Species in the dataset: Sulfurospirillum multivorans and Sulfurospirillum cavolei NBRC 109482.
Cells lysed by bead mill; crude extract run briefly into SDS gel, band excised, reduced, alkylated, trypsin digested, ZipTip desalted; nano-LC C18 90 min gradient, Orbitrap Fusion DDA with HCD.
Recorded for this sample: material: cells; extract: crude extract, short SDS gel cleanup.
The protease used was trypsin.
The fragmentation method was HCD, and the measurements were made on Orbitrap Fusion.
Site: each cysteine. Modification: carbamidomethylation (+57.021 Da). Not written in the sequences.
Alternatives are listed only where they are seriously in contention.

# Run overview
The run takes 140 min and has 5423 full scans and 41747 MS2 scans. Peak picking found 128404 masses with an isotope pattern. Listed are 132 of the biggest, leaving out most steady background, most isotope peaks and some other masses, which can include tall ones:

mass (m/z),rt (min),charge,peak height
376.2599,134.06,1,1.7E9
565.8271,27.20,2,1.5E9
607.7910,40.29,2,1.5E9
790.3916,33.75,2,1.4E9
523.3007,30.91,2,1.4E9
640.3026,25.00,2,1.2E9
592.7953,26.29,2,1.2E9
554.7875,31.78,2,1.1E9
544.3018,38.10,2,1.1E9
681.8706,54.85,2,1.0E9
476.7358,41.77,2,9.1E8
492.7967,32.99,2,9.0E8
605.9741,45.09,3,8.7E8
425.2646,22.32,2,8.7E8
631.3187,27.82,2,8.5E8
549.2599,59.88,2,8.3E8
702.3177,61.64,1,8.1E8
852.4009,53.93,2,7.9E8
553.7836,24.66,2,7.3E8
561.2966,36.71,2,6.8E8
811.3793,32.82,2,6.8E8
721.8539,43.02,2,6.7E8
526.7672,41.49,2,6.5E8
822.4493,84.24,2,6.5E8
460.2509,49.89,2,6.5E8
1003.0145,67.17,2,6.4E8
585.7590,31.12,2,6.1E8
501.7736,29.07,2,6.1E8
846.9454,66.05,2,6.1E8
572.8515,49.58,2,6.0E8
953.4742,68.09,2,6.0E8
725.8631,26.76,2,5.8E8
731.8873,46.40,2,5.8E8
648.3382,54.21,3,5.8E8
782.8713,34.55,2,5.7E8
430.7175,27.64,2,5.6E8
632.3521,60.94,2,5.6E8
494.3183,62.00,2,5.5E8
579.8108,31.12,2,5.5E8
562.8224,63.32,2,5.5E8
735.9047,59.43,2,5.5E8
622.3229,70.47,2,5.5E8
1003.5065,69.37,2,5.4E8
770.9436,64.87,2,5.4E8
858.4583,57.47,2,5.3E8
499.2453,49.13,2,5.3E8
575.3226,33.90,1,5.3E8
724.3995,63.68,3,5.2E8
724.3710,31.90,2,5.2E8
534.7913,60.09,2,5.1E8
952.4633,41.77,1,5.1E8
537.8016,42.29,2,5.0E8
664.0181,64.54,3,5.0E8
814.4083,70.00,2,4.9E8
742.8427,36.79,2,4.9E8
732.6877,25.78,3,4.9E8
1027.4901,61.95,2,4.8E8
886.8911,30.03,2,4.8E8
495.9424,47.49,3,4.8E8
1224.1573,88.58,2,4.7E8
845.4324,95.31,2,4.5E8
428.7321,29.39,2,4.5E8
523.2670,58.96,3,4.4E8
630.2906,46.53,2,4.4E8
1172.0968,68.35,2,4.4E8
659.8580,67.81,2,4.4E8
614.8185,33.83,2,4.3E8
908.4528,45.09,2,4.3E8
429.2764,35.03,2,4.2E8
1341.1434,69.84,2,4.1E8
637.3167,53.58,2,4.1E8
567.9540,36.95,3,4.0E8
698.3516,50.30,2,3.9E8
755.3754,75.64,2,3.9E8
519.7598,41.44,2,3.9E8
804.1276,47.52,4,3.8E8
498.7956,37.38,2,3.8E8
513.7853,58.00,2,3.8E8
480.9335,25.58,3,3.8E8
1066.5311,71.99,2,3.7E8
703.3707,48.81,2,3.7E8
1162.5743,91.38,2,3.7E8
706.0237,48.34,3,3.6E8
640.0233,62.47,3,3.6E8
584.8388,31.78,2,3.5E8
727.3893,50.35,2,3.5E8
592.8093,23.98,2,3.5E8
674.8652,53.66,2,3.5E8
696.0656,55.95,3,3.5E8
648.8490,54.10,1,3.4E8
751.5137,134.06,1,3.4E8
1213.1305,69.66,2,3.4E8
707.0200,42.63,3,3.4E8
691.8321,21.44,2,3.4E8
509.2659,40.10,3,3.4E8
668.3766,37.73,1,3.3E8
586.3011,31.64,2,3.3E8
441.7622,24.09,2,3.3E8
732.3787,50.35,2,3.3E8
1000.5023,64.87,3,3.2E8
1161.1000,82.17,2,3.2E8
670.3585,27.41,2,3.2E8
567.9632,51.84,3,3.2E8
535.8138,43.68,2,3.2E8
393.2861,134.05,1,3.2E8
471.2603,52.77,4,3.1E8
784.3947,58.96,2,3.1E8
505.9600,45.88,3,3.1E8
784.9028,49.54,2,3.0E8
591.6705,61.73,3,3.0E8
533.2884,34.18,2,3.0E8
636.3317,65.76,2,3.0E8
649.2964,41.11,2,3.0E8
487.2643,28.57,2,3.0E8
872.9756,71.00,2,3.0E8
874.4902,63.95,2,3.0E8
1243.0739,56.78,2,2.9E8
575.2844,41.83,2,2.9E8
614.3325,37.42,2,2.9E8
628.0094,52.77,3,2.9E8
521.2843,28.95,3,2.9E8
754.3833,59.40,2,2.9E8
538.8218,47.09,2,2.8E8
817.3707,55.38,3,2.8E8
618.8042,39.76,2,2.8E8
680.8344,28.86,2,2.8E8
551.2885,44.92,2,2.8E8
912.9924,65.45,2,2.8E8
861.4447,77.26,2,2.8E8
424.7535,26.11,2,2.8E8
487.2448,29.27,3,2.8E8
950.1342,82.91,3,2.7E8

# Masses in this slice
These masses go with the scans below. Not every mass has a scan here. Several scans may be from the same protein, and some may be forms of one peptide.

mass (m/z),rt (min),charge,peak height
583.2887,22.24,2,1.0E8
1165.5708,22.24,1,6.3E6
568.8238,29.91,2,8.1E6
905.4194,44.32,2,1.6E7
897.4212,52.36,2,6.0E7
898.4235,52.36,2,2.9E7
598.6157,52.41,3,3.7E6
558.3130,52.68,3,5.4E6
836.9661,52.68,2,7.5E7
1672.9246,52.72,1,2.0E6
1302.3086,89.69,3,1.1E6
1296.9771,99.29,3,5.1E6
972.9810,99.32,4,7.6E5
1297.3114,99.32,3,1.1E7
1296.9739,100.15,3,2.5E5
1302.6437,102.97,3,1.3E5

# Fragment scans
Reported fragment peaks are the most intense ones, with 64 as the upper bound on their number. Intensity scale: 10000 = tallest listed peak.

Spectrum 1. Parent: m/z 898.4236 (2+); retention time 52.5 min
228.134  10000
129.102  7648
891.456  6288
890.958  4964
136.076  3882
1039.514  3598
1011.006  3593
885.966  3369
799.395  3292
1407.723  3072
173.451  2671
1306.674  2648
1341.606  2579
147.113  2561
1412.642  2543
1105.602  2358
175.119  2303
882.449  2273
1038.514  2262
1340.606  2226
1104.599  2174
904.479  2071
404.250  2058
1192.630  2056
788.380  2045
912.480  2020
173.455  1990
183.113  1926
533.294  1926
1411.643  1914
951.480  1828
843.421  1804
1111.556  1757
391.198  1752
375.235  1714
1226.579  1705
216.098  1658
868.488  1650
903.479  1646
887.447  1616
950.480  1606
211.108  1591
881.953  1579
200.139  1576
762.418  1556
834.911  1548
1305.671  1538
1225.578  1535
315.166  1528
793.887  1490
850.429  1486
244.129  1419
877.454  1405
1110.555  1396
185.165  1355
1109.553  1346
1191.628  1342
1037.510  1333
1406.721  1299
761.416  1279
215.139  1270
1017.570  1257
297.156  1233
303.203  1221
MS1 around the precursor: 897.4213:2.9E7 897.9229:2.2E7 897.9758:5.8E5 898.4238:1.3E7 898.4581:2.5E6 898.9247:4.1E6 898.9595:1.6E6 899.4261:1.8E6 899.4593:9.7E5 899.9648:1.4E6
Plausible peptides:
* INSAADDASGMSIADSLR at M+2 [0.55]
* anything else [0.45]
Peak assignments:
- 228.134: b2
- 175.119: y1
- 375.235: y3
- 211.108: b2-17
- 200.139: a2
- 762.418: y7 13C
- 315.166: b3
- 761.416: y7
- 297.156: b3-18

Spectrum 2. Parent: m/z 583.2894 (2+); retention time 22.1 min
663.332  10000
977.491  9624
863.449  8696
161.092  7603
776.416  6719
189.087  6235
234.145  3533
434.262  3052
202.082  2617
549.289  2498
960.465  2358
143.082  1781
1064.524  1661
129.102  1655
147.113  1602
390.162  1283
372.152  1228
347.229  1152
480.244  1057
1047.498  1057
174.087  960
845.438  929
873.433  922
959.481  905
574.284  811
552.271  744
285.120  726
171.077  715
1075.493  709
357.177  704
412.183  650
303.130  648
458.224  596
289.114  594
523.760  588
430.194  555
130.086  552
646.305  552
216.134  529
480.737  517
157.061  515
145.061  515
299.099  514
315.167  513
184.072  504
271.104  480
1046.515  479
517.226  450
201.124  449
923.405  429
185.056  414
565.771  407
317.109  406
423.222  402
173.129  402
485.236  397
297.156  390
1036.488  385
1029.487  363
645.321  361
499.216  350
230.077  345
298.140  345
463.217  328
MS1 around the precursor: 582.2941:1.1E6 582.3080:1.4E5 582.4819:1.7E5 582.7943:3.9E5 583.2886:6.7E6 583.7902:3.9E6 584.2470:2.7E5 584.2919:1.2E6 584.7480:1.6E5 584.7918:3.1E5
Plausible peptides:
* TSNSLNDSLSK [0.99]
Peak assignments:
- 663.332: y6
- 977.491: y9
- 863.449: y8
- 161.092: a2
- 776.416: y7
- 189.087: b2
- 234.145: y2
- 434.262: y4
- 202.082: SN internal
- 549.289: y5
- 960.465: y9-17
- 1064.524: y10
- 129.102: y1-18
- 147.113: y1
- 390.162: b4
- 372.152: b4-18
- 347.229: y3
- 480.244: y9-18(2+)
- 1047.498: y10-17
- 174.087: SN-28 internal
- 845.438: y8-18
- 959.481: y9-18
- 574.284: parent-18(2+)
- 285.120: b3-18
- 171.077: b2-18
- 303.130: b3
- 289.114: SNS internal
- 523.760: y10-18(2+)
- 430.194: SLND internal
- 130.086: y1-17
- 646.305: y6-17
- 216.134: y2-18
- 480.737: y9-17(2+)
- 299.099: NDS-18 internal
- 315.167: NSL internal
- 184.072: SN-18 internal
- 271.104: SNS-18 internal
- 1046.515: y10-18
- 201.124: SL internal
- 317.109: NDS internal
- 423.222: y8-18(2+)
- 173.129: SL-28 internal
- 485.236: b5-18
- 297.156: NSL-18 internal
- 645.321: y6-18
- 230.077: ND internal

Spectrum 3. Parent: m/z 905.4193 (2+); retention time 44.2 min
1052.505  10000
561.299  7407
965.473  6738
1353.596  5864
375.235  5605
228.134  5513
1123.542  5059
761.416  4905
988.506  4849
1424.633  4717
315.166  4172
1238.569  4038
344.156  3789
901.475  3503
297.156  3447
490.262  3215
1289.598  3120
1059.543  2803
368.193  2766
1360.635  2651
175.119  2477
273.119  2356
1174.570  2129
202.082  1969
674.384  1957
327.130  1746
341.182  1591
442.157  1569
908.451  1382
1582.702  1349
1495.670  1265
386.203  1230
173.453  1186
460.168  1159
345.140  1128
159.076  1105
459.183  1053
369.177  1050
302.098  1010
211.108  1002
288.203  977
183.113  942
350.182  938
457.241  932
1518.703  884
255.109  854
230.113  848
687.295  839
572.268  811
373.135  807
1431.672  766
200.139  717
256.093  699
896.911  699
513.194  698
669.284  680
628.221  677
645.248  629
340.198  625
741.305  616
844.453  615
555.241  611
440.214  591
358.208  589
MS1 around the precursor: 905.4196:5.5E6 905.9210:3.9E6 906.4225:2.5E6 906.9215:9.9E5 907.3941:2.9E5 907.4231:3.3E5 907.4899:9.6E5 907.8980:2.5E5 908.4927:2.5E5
Plausible peptides:
* INSAADDASGM[Oxidation]SIADSLR [0.99]
Peak assignments:
- 1052.505: y10
- 561.299: y5
- 965.473: y9
- 1353.596: y13
- 375.235: y3
- 228.134: b2
- 1123.542: y11
- 761.416: y7
- 988.506: y10-64
- 1424.633: y14
- 315.166: b3
- 1238.569: y12
- 344.156: NSAA internal
- 901.475: y9-64
- 297.156: b3-18
- 490.262: y4
- 1289.598: y13-64
- 1059.543: y11-64
- 368.193: b4-18
- 1360.635: y14-64
- 175.119: y1
- 273.119: NSA internal
- 1174.570: y12-64
- 202.082: NS internal
- 674.384: y6
- 908.451: y8
- 1582.702: y16
- 1495.670: y15
- 386.203: b4
- 345.140: SAAD internal
- 159.076: SA internal
- 369.177: b4-17
- 302.098: ADD internal
- 211.108: b2-17
- 288.203: y2
- 457.241: b5
- 1518.703: y16-64
- 255.109: NSA-18 internal
- 230.113: SAA internal
- 687.295: b7
- 572.268: b6
- 373.135: AADD internal
- 1431.672: y15-64
- 200.139: a2
- 896.911: parent-17(2+)
- 669.284: b7-18
- 741.305: b8-17
- 844.453: y8-64
- 555.241: b6-17
- 440.214: b5-17
- 358.208: y3-17

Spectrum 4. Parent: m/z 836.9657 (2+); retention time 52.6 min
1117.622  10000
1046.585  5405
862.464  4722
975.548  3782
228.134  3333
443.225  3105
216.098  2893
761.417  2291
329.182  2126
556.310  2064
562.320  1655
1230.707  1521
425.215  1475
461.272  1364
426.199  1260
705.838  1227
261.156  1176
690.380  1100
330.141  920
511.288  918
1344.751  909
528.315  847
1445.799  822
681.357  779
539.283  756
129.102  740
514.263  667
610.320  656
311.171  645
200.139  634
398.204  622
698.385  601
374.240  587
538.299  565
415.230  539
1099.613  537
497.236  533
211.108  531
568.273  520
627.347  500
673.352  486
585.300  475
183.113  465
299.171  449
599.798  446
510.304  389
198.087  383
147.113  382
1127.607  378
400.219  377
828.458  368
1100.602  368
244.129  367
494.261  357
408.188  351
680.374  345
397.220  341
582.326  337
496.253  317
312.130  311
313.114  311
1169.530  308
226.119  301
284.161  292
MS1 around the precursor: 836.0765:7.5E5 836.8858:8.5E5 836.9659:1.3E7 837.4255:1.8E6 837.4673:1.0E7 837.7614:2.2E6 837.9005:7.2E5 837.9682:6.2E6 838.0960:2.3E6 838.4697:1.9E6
Plausible peptides:
* INTNIAALTAQTSLNK [0.99]
Peak assignments:
- 1117.622: y11
- 1046.585: y10
- 862.464: y8
- 975.548: y9
- 228.134: b2
- 443.225: b4
- 216.098: NT internal
- 761.417: y7
- 329.182: b3
- 556.310: b5
- 562.320: y5
- 1230.707: y12
- 425.215: b4-18
- 461.272: y4
- 426.199: b4-17
- 261.156: y2
- 690.380: y6
- 330.141: NTN internal
- 1344.751: y13
- 528.315: a5
- 1445.799: y14
- 681.357: b7-17
- 539.283: b5-17
- 129.102: y1-18
- 610.320: b6-17
- 311.171: b3-18
- 200.139: a2
- 698.385: b7
- 374.240: y3
- 538.299: b5-18
- 415.230: a4
- 1099.613: y11-18
- 211.108: b2-17
- 627.347: b6
- 673.352: y6-17
- 299.171: NIA internal
- 198.087: NT-18 internal
- 147.113: y1
- 400.219: TNIA internal
- 828.458: parent-17(2+)
- 1100.602: y11-17
- 244.129: y2-17
- 680.374: b7-18
- 312.130: NTN-18 internal

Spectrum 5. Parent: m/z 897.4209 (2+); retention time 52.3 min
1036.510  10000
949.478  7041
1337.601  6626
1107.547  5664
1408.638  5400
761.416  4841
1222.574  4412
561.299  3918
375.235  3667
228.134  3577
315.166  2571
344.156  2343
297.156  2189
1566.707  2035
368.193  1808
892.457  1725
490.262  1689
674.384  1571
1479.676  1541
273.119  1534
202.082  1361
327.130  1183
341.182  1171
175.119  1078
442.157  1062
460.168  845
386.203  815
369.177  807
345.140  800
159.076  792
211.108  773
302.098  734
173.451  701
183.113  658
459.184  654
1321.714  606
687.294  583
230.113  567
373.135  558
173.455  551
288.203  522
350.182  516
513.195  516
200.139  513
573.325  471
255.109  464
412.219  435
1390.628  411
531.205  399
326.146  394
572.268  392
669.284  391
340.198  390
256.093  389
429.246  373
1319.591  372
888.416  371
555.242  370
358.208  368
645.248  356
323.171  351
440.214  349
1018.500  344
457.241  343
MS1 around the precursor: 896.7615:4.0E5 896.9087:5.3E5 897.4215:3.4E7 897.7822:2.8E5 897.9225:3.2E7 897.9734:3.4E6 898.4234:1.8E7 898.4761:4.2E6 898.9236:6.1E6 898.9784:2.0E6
Relative to scan 3, this peptide measures about 16.00 Da lighter. Shared peaks include that scan's b7, y1, y2, y3, y4, y5, y6 and y7. Shifted by that mass: that scan's y8 to 892.457, y9 to 949.478, y10 to 1036.510, y11 to 1107.547, y12 to 1222.574.
Plausible peptides:
* INSAADDASGMSIADSLR [0.99]
Peak assignments:
- 1036.510: y10
- 949.478: y9
- 1337.601: y13
- 1107.547: y11
- 1408.638: y14
- 761.416: y7
- 1222.574: y12
- 561.299: y5
- 375.235: y3
- 228.134: b2
- 315.166: b3
- 344.156: NSAA internal
- 297.156: b3-18
- 1566.707: y16
- 368.193: b4-18
- 892.457: y8
- 490.262: y4
- 674.384: y6
- 1479.676: y15
- 273.119: NSA internal
- 202.082: NS internal
- 175.119: y1
- 386.203: b4
- 369.177: b4-17
- 345.140: SAAD internal
- 159.076: SA internal
- 211.108: b2-17
- 302.098: ADD internal
- 687.294: b7
- 230.113: SAA internal
- 373.135: AADD internal
- 288.203: y2
- 200.139: a2
- 255.109: NSA-18 internal
- 1390.628: y14-18
- 572.268: b6
- 669.284: b7-18
- 429.246: a5
- 1319.591: y13-18
- 888.416: parent-18(2+)
- 555.242: b6-17
- 358.208: y3-17
- 440.214: b5-17
- 1018.500: y10-18
- 457.241: b5

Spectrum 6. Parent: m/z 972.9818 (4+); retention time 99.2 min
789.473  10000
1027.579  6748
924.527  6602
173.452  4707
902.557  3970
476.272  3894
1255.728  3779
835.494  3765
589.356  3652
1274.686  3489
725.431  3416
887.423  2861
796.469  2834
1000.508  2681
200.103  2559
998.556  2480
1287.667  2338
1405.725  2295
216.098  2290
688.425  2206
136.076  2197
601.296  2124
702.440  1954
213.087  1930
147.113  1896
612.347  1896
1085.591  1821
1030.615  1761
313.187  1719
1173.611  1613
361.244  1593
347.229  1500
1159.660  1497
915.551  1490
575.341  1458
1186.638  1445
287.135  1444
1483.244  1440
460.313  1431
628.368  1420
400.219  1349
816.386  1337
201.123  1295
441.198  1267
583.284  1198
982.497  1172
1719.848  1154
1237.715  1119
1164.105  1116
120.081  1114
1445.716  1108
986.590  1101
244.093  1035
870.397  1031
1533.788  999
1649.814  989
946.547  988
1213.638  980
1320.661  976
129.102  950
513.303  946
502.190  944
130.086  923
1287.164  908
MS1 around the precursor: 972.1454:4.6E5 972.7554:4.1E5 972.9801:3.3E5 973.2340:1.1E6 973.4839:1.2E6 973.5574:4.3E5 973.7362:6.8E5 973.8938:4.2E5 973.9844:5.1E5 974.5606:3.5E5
Plausible peptides:
* SQANSLSQAISNANDGVSIAQIADGAMDEQISILDTIK [0.99]
Peak assignments:
- 789.473: y7
- 902.557: y8
- 476.272: y4
- 589.356: y5
- 1274.686: y11
- 887.423: b9
- 1000.508: b10
- 200.103: QA internal
- 1405.725: y12
- 216.098: b2
- 601.296: b6
- 702.440: y6
- 147.113: y1
- 1030.615: y9
- 313.187: QAI internal
- 361.244: y3
- 1159.660: y10
- 287.135: b3
- 400.219: LSQA internal
- 816.386: b8
- 201.123: SL internal
- 583.284: b6-18
- 982.497: b10-18
- 1719.848: y16
- 244.093: ADG internal
- 870.397: b9-17
- 1533.788: y14
- 129.102: y1-18
- 130.086: y1-17
Probable second peptide in the scan: RVNELLAQPDIDGVVITHGTDTVEETSYFLDLTVK, charge 4, m/z 972.75; its peaks: y3 347.229, y4 460.313, y5 575.341, b5 612.347, y6 688.425, b6 725.431, b7 796.469, y7 835.494, b8 924.527, y8 998.556, y9 1085.591, y10 1186.638

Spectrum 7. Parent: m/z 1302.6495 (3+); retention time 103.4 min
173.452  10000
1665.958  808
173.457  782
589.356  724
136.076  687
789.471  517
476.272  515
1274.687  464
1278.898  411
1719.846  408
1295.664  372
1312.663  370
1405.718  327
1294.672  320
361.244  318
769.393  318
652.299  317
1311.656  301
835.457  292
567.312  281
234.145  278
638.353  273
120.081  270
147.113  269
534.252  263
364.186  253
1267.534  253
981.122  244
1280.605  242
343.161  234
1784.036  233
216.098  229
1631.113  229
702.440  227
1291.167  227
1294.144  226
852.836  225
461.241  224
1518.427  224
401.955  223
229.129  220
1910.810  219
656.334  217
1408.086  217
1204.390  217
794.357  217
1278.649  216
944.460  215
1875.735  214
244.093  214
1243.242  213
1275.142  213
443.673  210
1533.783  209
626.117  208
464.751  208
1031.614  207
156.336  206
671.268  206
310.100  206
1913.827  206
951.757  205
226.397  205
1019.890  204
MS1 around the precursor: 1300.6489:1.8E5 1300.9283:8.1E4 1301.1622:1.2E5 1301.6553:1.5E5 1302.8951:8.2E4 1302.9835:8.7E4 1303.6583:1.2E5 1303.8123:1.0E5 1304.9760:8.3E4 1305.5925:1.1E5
Plausible peptides:
* SQANSLSQAISNANDGVSIAQIADGAM[Oxidation]DEQISILDTIK at M+1 [0.50]
* anything else [0.50]
Peak assignments:
- 589.356: y5
- 789.471: y7
- 476.272: y4
- 1274.687: y11
- 361.244: y3
- 147.113: y1
- 216.098: b2
- 702.440: y6

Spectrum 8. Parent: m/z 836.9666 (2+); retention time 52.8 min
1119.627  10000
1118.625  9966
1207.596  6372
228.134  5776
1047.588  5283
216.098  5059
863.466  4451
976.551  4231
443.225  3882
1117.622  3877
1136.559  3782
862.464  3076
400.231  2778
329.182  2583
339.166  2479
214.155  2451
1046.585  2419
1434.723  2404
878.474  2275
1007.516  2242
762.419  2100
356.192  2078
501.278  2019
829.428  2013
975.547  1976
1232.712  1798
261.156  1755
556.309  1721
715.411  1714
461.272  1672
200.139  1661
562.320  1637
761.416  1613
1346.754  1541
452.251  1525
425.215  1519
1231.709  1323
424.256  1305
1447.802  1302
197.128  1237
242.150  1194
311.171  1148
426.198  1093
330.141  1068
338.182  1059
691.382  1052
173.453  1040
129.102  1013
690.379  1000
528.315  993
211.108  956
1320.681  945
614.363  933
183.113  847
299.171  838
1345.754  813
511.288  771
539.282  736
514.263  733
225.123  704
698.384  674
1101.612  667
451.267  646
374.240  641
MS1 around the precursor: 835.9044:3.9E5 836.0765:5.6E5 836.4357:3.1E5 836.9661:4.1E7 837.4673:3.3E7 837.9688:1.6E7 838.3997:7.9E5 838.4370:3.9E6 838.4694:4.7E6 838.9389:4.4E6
The same precursor as scan 4 and at about the same time. Recurring here: that scan's y4, y5, y6, y7, y8, y9, y10 and y11.
Plausible peptides:
* INTNIAALTAQTSLNK [0.99]
Peak assignments:
- 228.134: b2
- 443.225: b4
- 1117.622: y11
- 862.464: y8
- 329.182: b3
- 1046.585: y10
- 975.547: y9
- 261.156: y2
- 556.309: b5
- 461.272: y4
- 200.139: a2
- 562.320: y5
- 761.416: y7
- 425.215: b4-18
- 311.171: b3-18
- 426.198: b4-17
- 330.141: NTN internal
- 129.102: y1-18
- 690.379: y6
- 528.315: a5
- 211.108: b2-17
- 299.171: NIA internal
- 539.282: b5-17
- 698.384: b7
- 374.240: y3

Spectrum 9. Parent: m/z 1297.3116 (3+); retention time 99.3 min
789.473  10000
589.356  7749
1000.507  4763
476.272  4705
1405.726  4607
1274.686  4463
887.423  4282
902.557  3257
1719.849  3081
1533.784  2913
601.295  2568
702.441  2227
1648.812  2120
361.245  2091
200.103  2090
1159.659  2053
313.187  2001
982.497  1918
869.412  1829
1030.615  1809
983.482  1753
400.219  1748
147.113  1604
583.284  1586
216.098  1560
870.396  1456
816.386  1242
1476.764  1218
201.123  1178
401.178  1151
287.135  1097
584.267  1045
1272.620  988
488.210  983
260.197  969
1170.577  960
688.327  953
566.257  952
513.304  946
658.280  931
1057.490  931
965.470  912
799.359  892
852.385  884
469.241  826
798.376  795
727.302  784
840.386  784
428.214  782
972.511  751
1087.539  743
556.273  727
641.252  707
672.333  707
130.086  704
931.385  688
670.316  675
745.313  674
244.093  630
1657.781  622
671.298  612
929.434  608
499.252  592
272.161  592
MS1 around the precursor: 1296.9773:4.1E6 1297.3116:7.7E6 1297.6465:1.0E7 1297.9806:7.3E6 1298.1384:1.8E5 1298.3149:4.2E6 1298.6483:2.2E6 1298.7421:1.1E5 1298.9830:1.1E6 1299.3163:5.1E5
Plausible peptides:
* SQANSLSQAISNANDGVSIAQIADGAMDEQISILDTIK at M+1 [0.98]
Peak assignments:
- 789.473: y7
- 589.356: y5
- 1000.507: b10
- 476.272: y4
- 1405.726: y12
- 1274.686: y11
- 887.423: b9
- 902.557: y8
- 1719.849: y16
- 1533.784: y14
- 601.295: b6
- 702.441: y6
- 1648.812: y15
- 361.245: y3
- 200.103: QA internal
- 1159.659: y10
- 313.187: QAI internal
- 982.497: b10-18
- 869.412: b9-18
- 1030.615: y9
- 983.482: b10-17
- 400.219: LSQA internal
- 147.113: y1
- 583.284: b6-18
- 216.098: b2
- 870.396: b9-17
- 816.386: b8
- 1476.764: y13
- 201.123: SL internal
- 401.178: b4
- 287.135: b3
- 584.267: b6-17
- 1272.620: b13
- 488.210: b5
- 260.197: y2
- 688.327: b7
- 799.359: b8-17
- 798.376: b8-18
- 428.214: QIAD internal
- 972.511: a10
- 1087.539: b11
- 130.086: y1-17
- 670.316: b7-18
- 244.093: ADG internal
- 1657.781: b17
- 671.298: b7-17
- 272.161: AIS internal

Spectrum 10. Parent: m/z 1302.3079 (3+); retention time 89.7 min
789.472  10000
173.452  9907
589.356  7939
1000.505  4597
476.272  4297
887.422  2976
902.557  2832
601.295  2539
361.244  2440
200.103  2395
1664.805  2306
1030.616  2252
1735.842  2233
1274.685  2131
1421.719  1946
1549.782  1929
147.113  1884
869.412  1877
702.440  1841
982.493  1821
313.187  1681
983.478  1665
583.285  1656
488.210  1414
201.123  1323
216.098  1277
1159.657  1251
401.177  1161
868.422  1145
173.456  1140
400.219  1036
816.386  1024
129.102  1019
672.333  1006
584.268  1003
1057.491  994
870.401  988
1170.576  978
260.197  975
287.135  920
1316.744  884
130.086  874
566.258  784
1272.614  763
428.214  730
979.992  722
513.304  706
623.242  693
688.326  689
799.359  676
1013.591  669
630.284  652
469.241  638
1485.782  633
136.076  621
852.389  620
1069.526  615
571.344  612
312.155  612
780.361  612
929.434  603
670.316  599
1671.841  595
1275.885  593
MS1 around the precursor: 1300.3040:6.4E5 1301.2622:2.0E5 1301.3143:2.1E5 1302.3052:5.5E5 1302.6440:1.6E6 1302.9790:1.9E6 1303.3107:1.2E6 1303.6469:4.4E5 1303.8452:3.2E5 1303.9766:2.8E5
Against scan 6, the neutral mass is about 16.00 Da heavier. Shared peaks include that scan's y4, y5, y6, y7, y8, y9, y10 and y11. Moved by the same mass: that scan's y12 to 1421.719, y14 to 1549.782, y16 to 1735.842.
Plausible peptides:
* SQANSLSQAISNANDGVSIAQIADGAM[Oxidation]DEQISILDTIK [0.99]
Peak assignments:
- 789.472: y7
- 589.356: y5
- 1000.505: b10
- 476.272: y4
- 887.422: b9
- 902.557: y8
- 601.295: b6
- 361.244: y3
- 200.103: QA internal
- 1664.805: y15
- 1030.616: y9
- 1735.842: y16
- 1274.685: y11
- 1421.719: y12
- 1549.782: y14
- 147.113: y1
- 869.412: b9-18
- 702.440: y6
- 982.493: b10-18
- 313.187: QAI internal
- 983.478: b10-17
- 583.285: b6-18
- 488.210: b5
- 201.123: SL internal
- 216.098: b2
- 1159.657: y10
- 401.177: b4
- 868.422: y16(2+)
- 400.219: LSQA internal
- 816.386: b8
- 129.102: y1-18
- 584.268: b6-17
- 870.401: b9-17
- 260.197: y2
- 287.135: b3
- 130.086: y1-17
- 1272.614: b13
- 428.214: QIAD internal
- 979.992: y18-18(2+)
- 688.326: b7
- 799.359: b8-17
- 1013.591: y9-17
- 1485.782: y14-64
- 1069.526: b11-18
- 571.344: y5-18
- 670.316: b7-18
- 1671.841: y16-64

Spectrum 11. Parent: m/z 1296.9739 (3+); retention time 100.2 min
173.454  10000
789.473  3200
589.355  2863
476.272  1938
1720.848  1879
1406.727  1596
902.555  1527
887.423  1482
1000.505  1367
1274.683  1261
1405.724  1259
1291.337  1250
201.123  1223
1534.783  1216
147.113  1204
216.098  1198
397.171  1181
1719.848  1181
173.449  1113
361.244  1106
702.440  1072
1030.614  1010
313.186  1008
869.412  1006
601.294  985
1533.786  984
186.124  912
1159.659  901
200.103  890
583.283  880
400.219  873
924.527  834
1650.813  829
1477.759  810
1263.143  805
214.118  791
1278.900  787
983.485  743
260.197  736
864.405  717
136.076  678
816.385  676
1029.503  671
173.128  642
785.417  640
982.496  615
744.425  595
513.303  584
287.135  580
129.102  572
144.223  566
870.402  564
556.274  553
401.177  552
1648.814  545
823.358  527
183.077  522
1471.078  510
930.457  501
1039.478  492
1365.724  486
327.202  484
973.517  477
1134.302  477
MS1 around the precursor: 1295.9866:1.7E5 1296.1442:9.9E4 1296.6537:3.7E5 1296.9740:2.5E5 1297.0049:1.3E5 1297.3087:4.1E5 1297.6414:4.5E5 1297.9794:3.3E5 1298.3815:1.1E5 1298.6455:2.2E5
Same neutral mass as scan 6, in a different charge state. The peaks in common include that scan's y7, y8, y9, y10, y11, y12, y14 and y16.
Plausible peptides:
* SQANSLSQAISNANDGVSIAQIADGAMDEQISILDTIK [0.99]
Peak assignments:
- 789.473: y7
- 589.355: y5
- 476.272: y4
- 1720.848: y16 13C
- 1406.727: y12 13C
- 902.555: y8
- 887.423: b9
- 1000.505: b10
- 1274.683: y11
- 1405.724: y12
- 201.123: SL internal
- 1534.783: y14 13C
- 147.113: y1
- 216.098: b2
- 1719.848: y16
- 361.244: y3
- 702.440: y6
- 1030.614: y9
- 313.186: QAI internal
- 869.412: b9-18
- 601.294: b6
- 1533.786: y14
- 1159.659: y10
- 200.103: QA internal
- 583.283: b6-18
- 400.219: LSQA internal
- 983.485: b10-17
- 260.197: y2
- 816.385: b8
- 173.128: SL-28 internal
- 982.496: b10-18
- 287.135: b3
- 129.102: y1-18
- 870.402: b9-17
- 401.177: b4
- 1648.814: y15

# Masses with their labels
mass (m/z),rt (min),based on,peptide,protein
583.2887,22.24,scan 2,TSNSLNDSLSK,Flagellin (A0AA86AP01)
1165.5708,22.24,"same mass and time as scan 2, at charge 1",TSNSLNDSLSK,Flagellin (A0AA86AP01)
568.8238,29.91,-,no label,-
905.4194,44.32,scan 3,INSAADDASGM[Oxidation]SIADSLR,Flagellin (A0AA86AP01)
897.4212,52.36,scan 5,INSAADDASGMSIADSLR,Flagellin (A0AA86AP01)
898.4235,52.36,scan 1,INSAADDASGMSIADSLR at M+2 (uncertain),"Flagellin (A0AA86AP01), if the peptide is right"
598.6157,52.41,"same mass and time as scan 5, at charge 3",INSAADDASGMSIADSLR,Flagellin (A0AA86AP01)
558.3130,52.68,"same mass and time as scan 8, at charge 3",INTNIAALTAQTSLNK,Flagellin (A0AA86AP01)
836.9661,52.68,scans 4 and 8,INTNIAALTAQTSLNK,Flagellin (A0AA86AP01)
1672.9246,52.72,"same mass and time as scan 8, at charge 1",INTNIAALTAQTSLNK,Flagellin (A0AA86AP01)
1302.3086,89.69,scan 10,SQANSLSQAISNANDGVSIAQIADGAM[Oxidation]DEQISILDTIK,Flagellin (A0AA86AP01)
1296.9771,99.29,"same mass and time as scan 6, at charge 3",SQANSLSQAISNANDGVSIAQIADGAMDEQISILDTIK,Flagellin (A0AA86AP01)
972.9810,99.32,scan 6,SQANSLSQAISNANDGVSIAQIADGAMDEQISILDTIK,Flagellin (A0AA86AP01)
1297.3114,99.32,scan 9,SQANSLSQAISNANDGVSIAQIADGAMDEQISILDTIK at M+1,Flagellin (A0AA86AP01)
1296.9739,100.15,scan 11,SQANSLSQAISNANDGVSIAQIADGAMDEQISILDTIK,Flagellin (A0AA86AP01)
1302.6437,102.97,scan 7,SQANSLSQAISNANDGVSIAQIADGAM[Oxidation]DEQISILDTIK at M+1 (uncertain),"Flagellin (A0AA86AP01), if the peptide is right"

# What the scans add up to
- Scans 2, 3, 4, 5, 6, 8, 9, 10 and 11: 4 peptides of Flagellin (SMUL_3194, A0AA86AP01). These scans cover residues 5-31 and 38-93 of its 493 residues. Scans 1 and 7 may belong here too.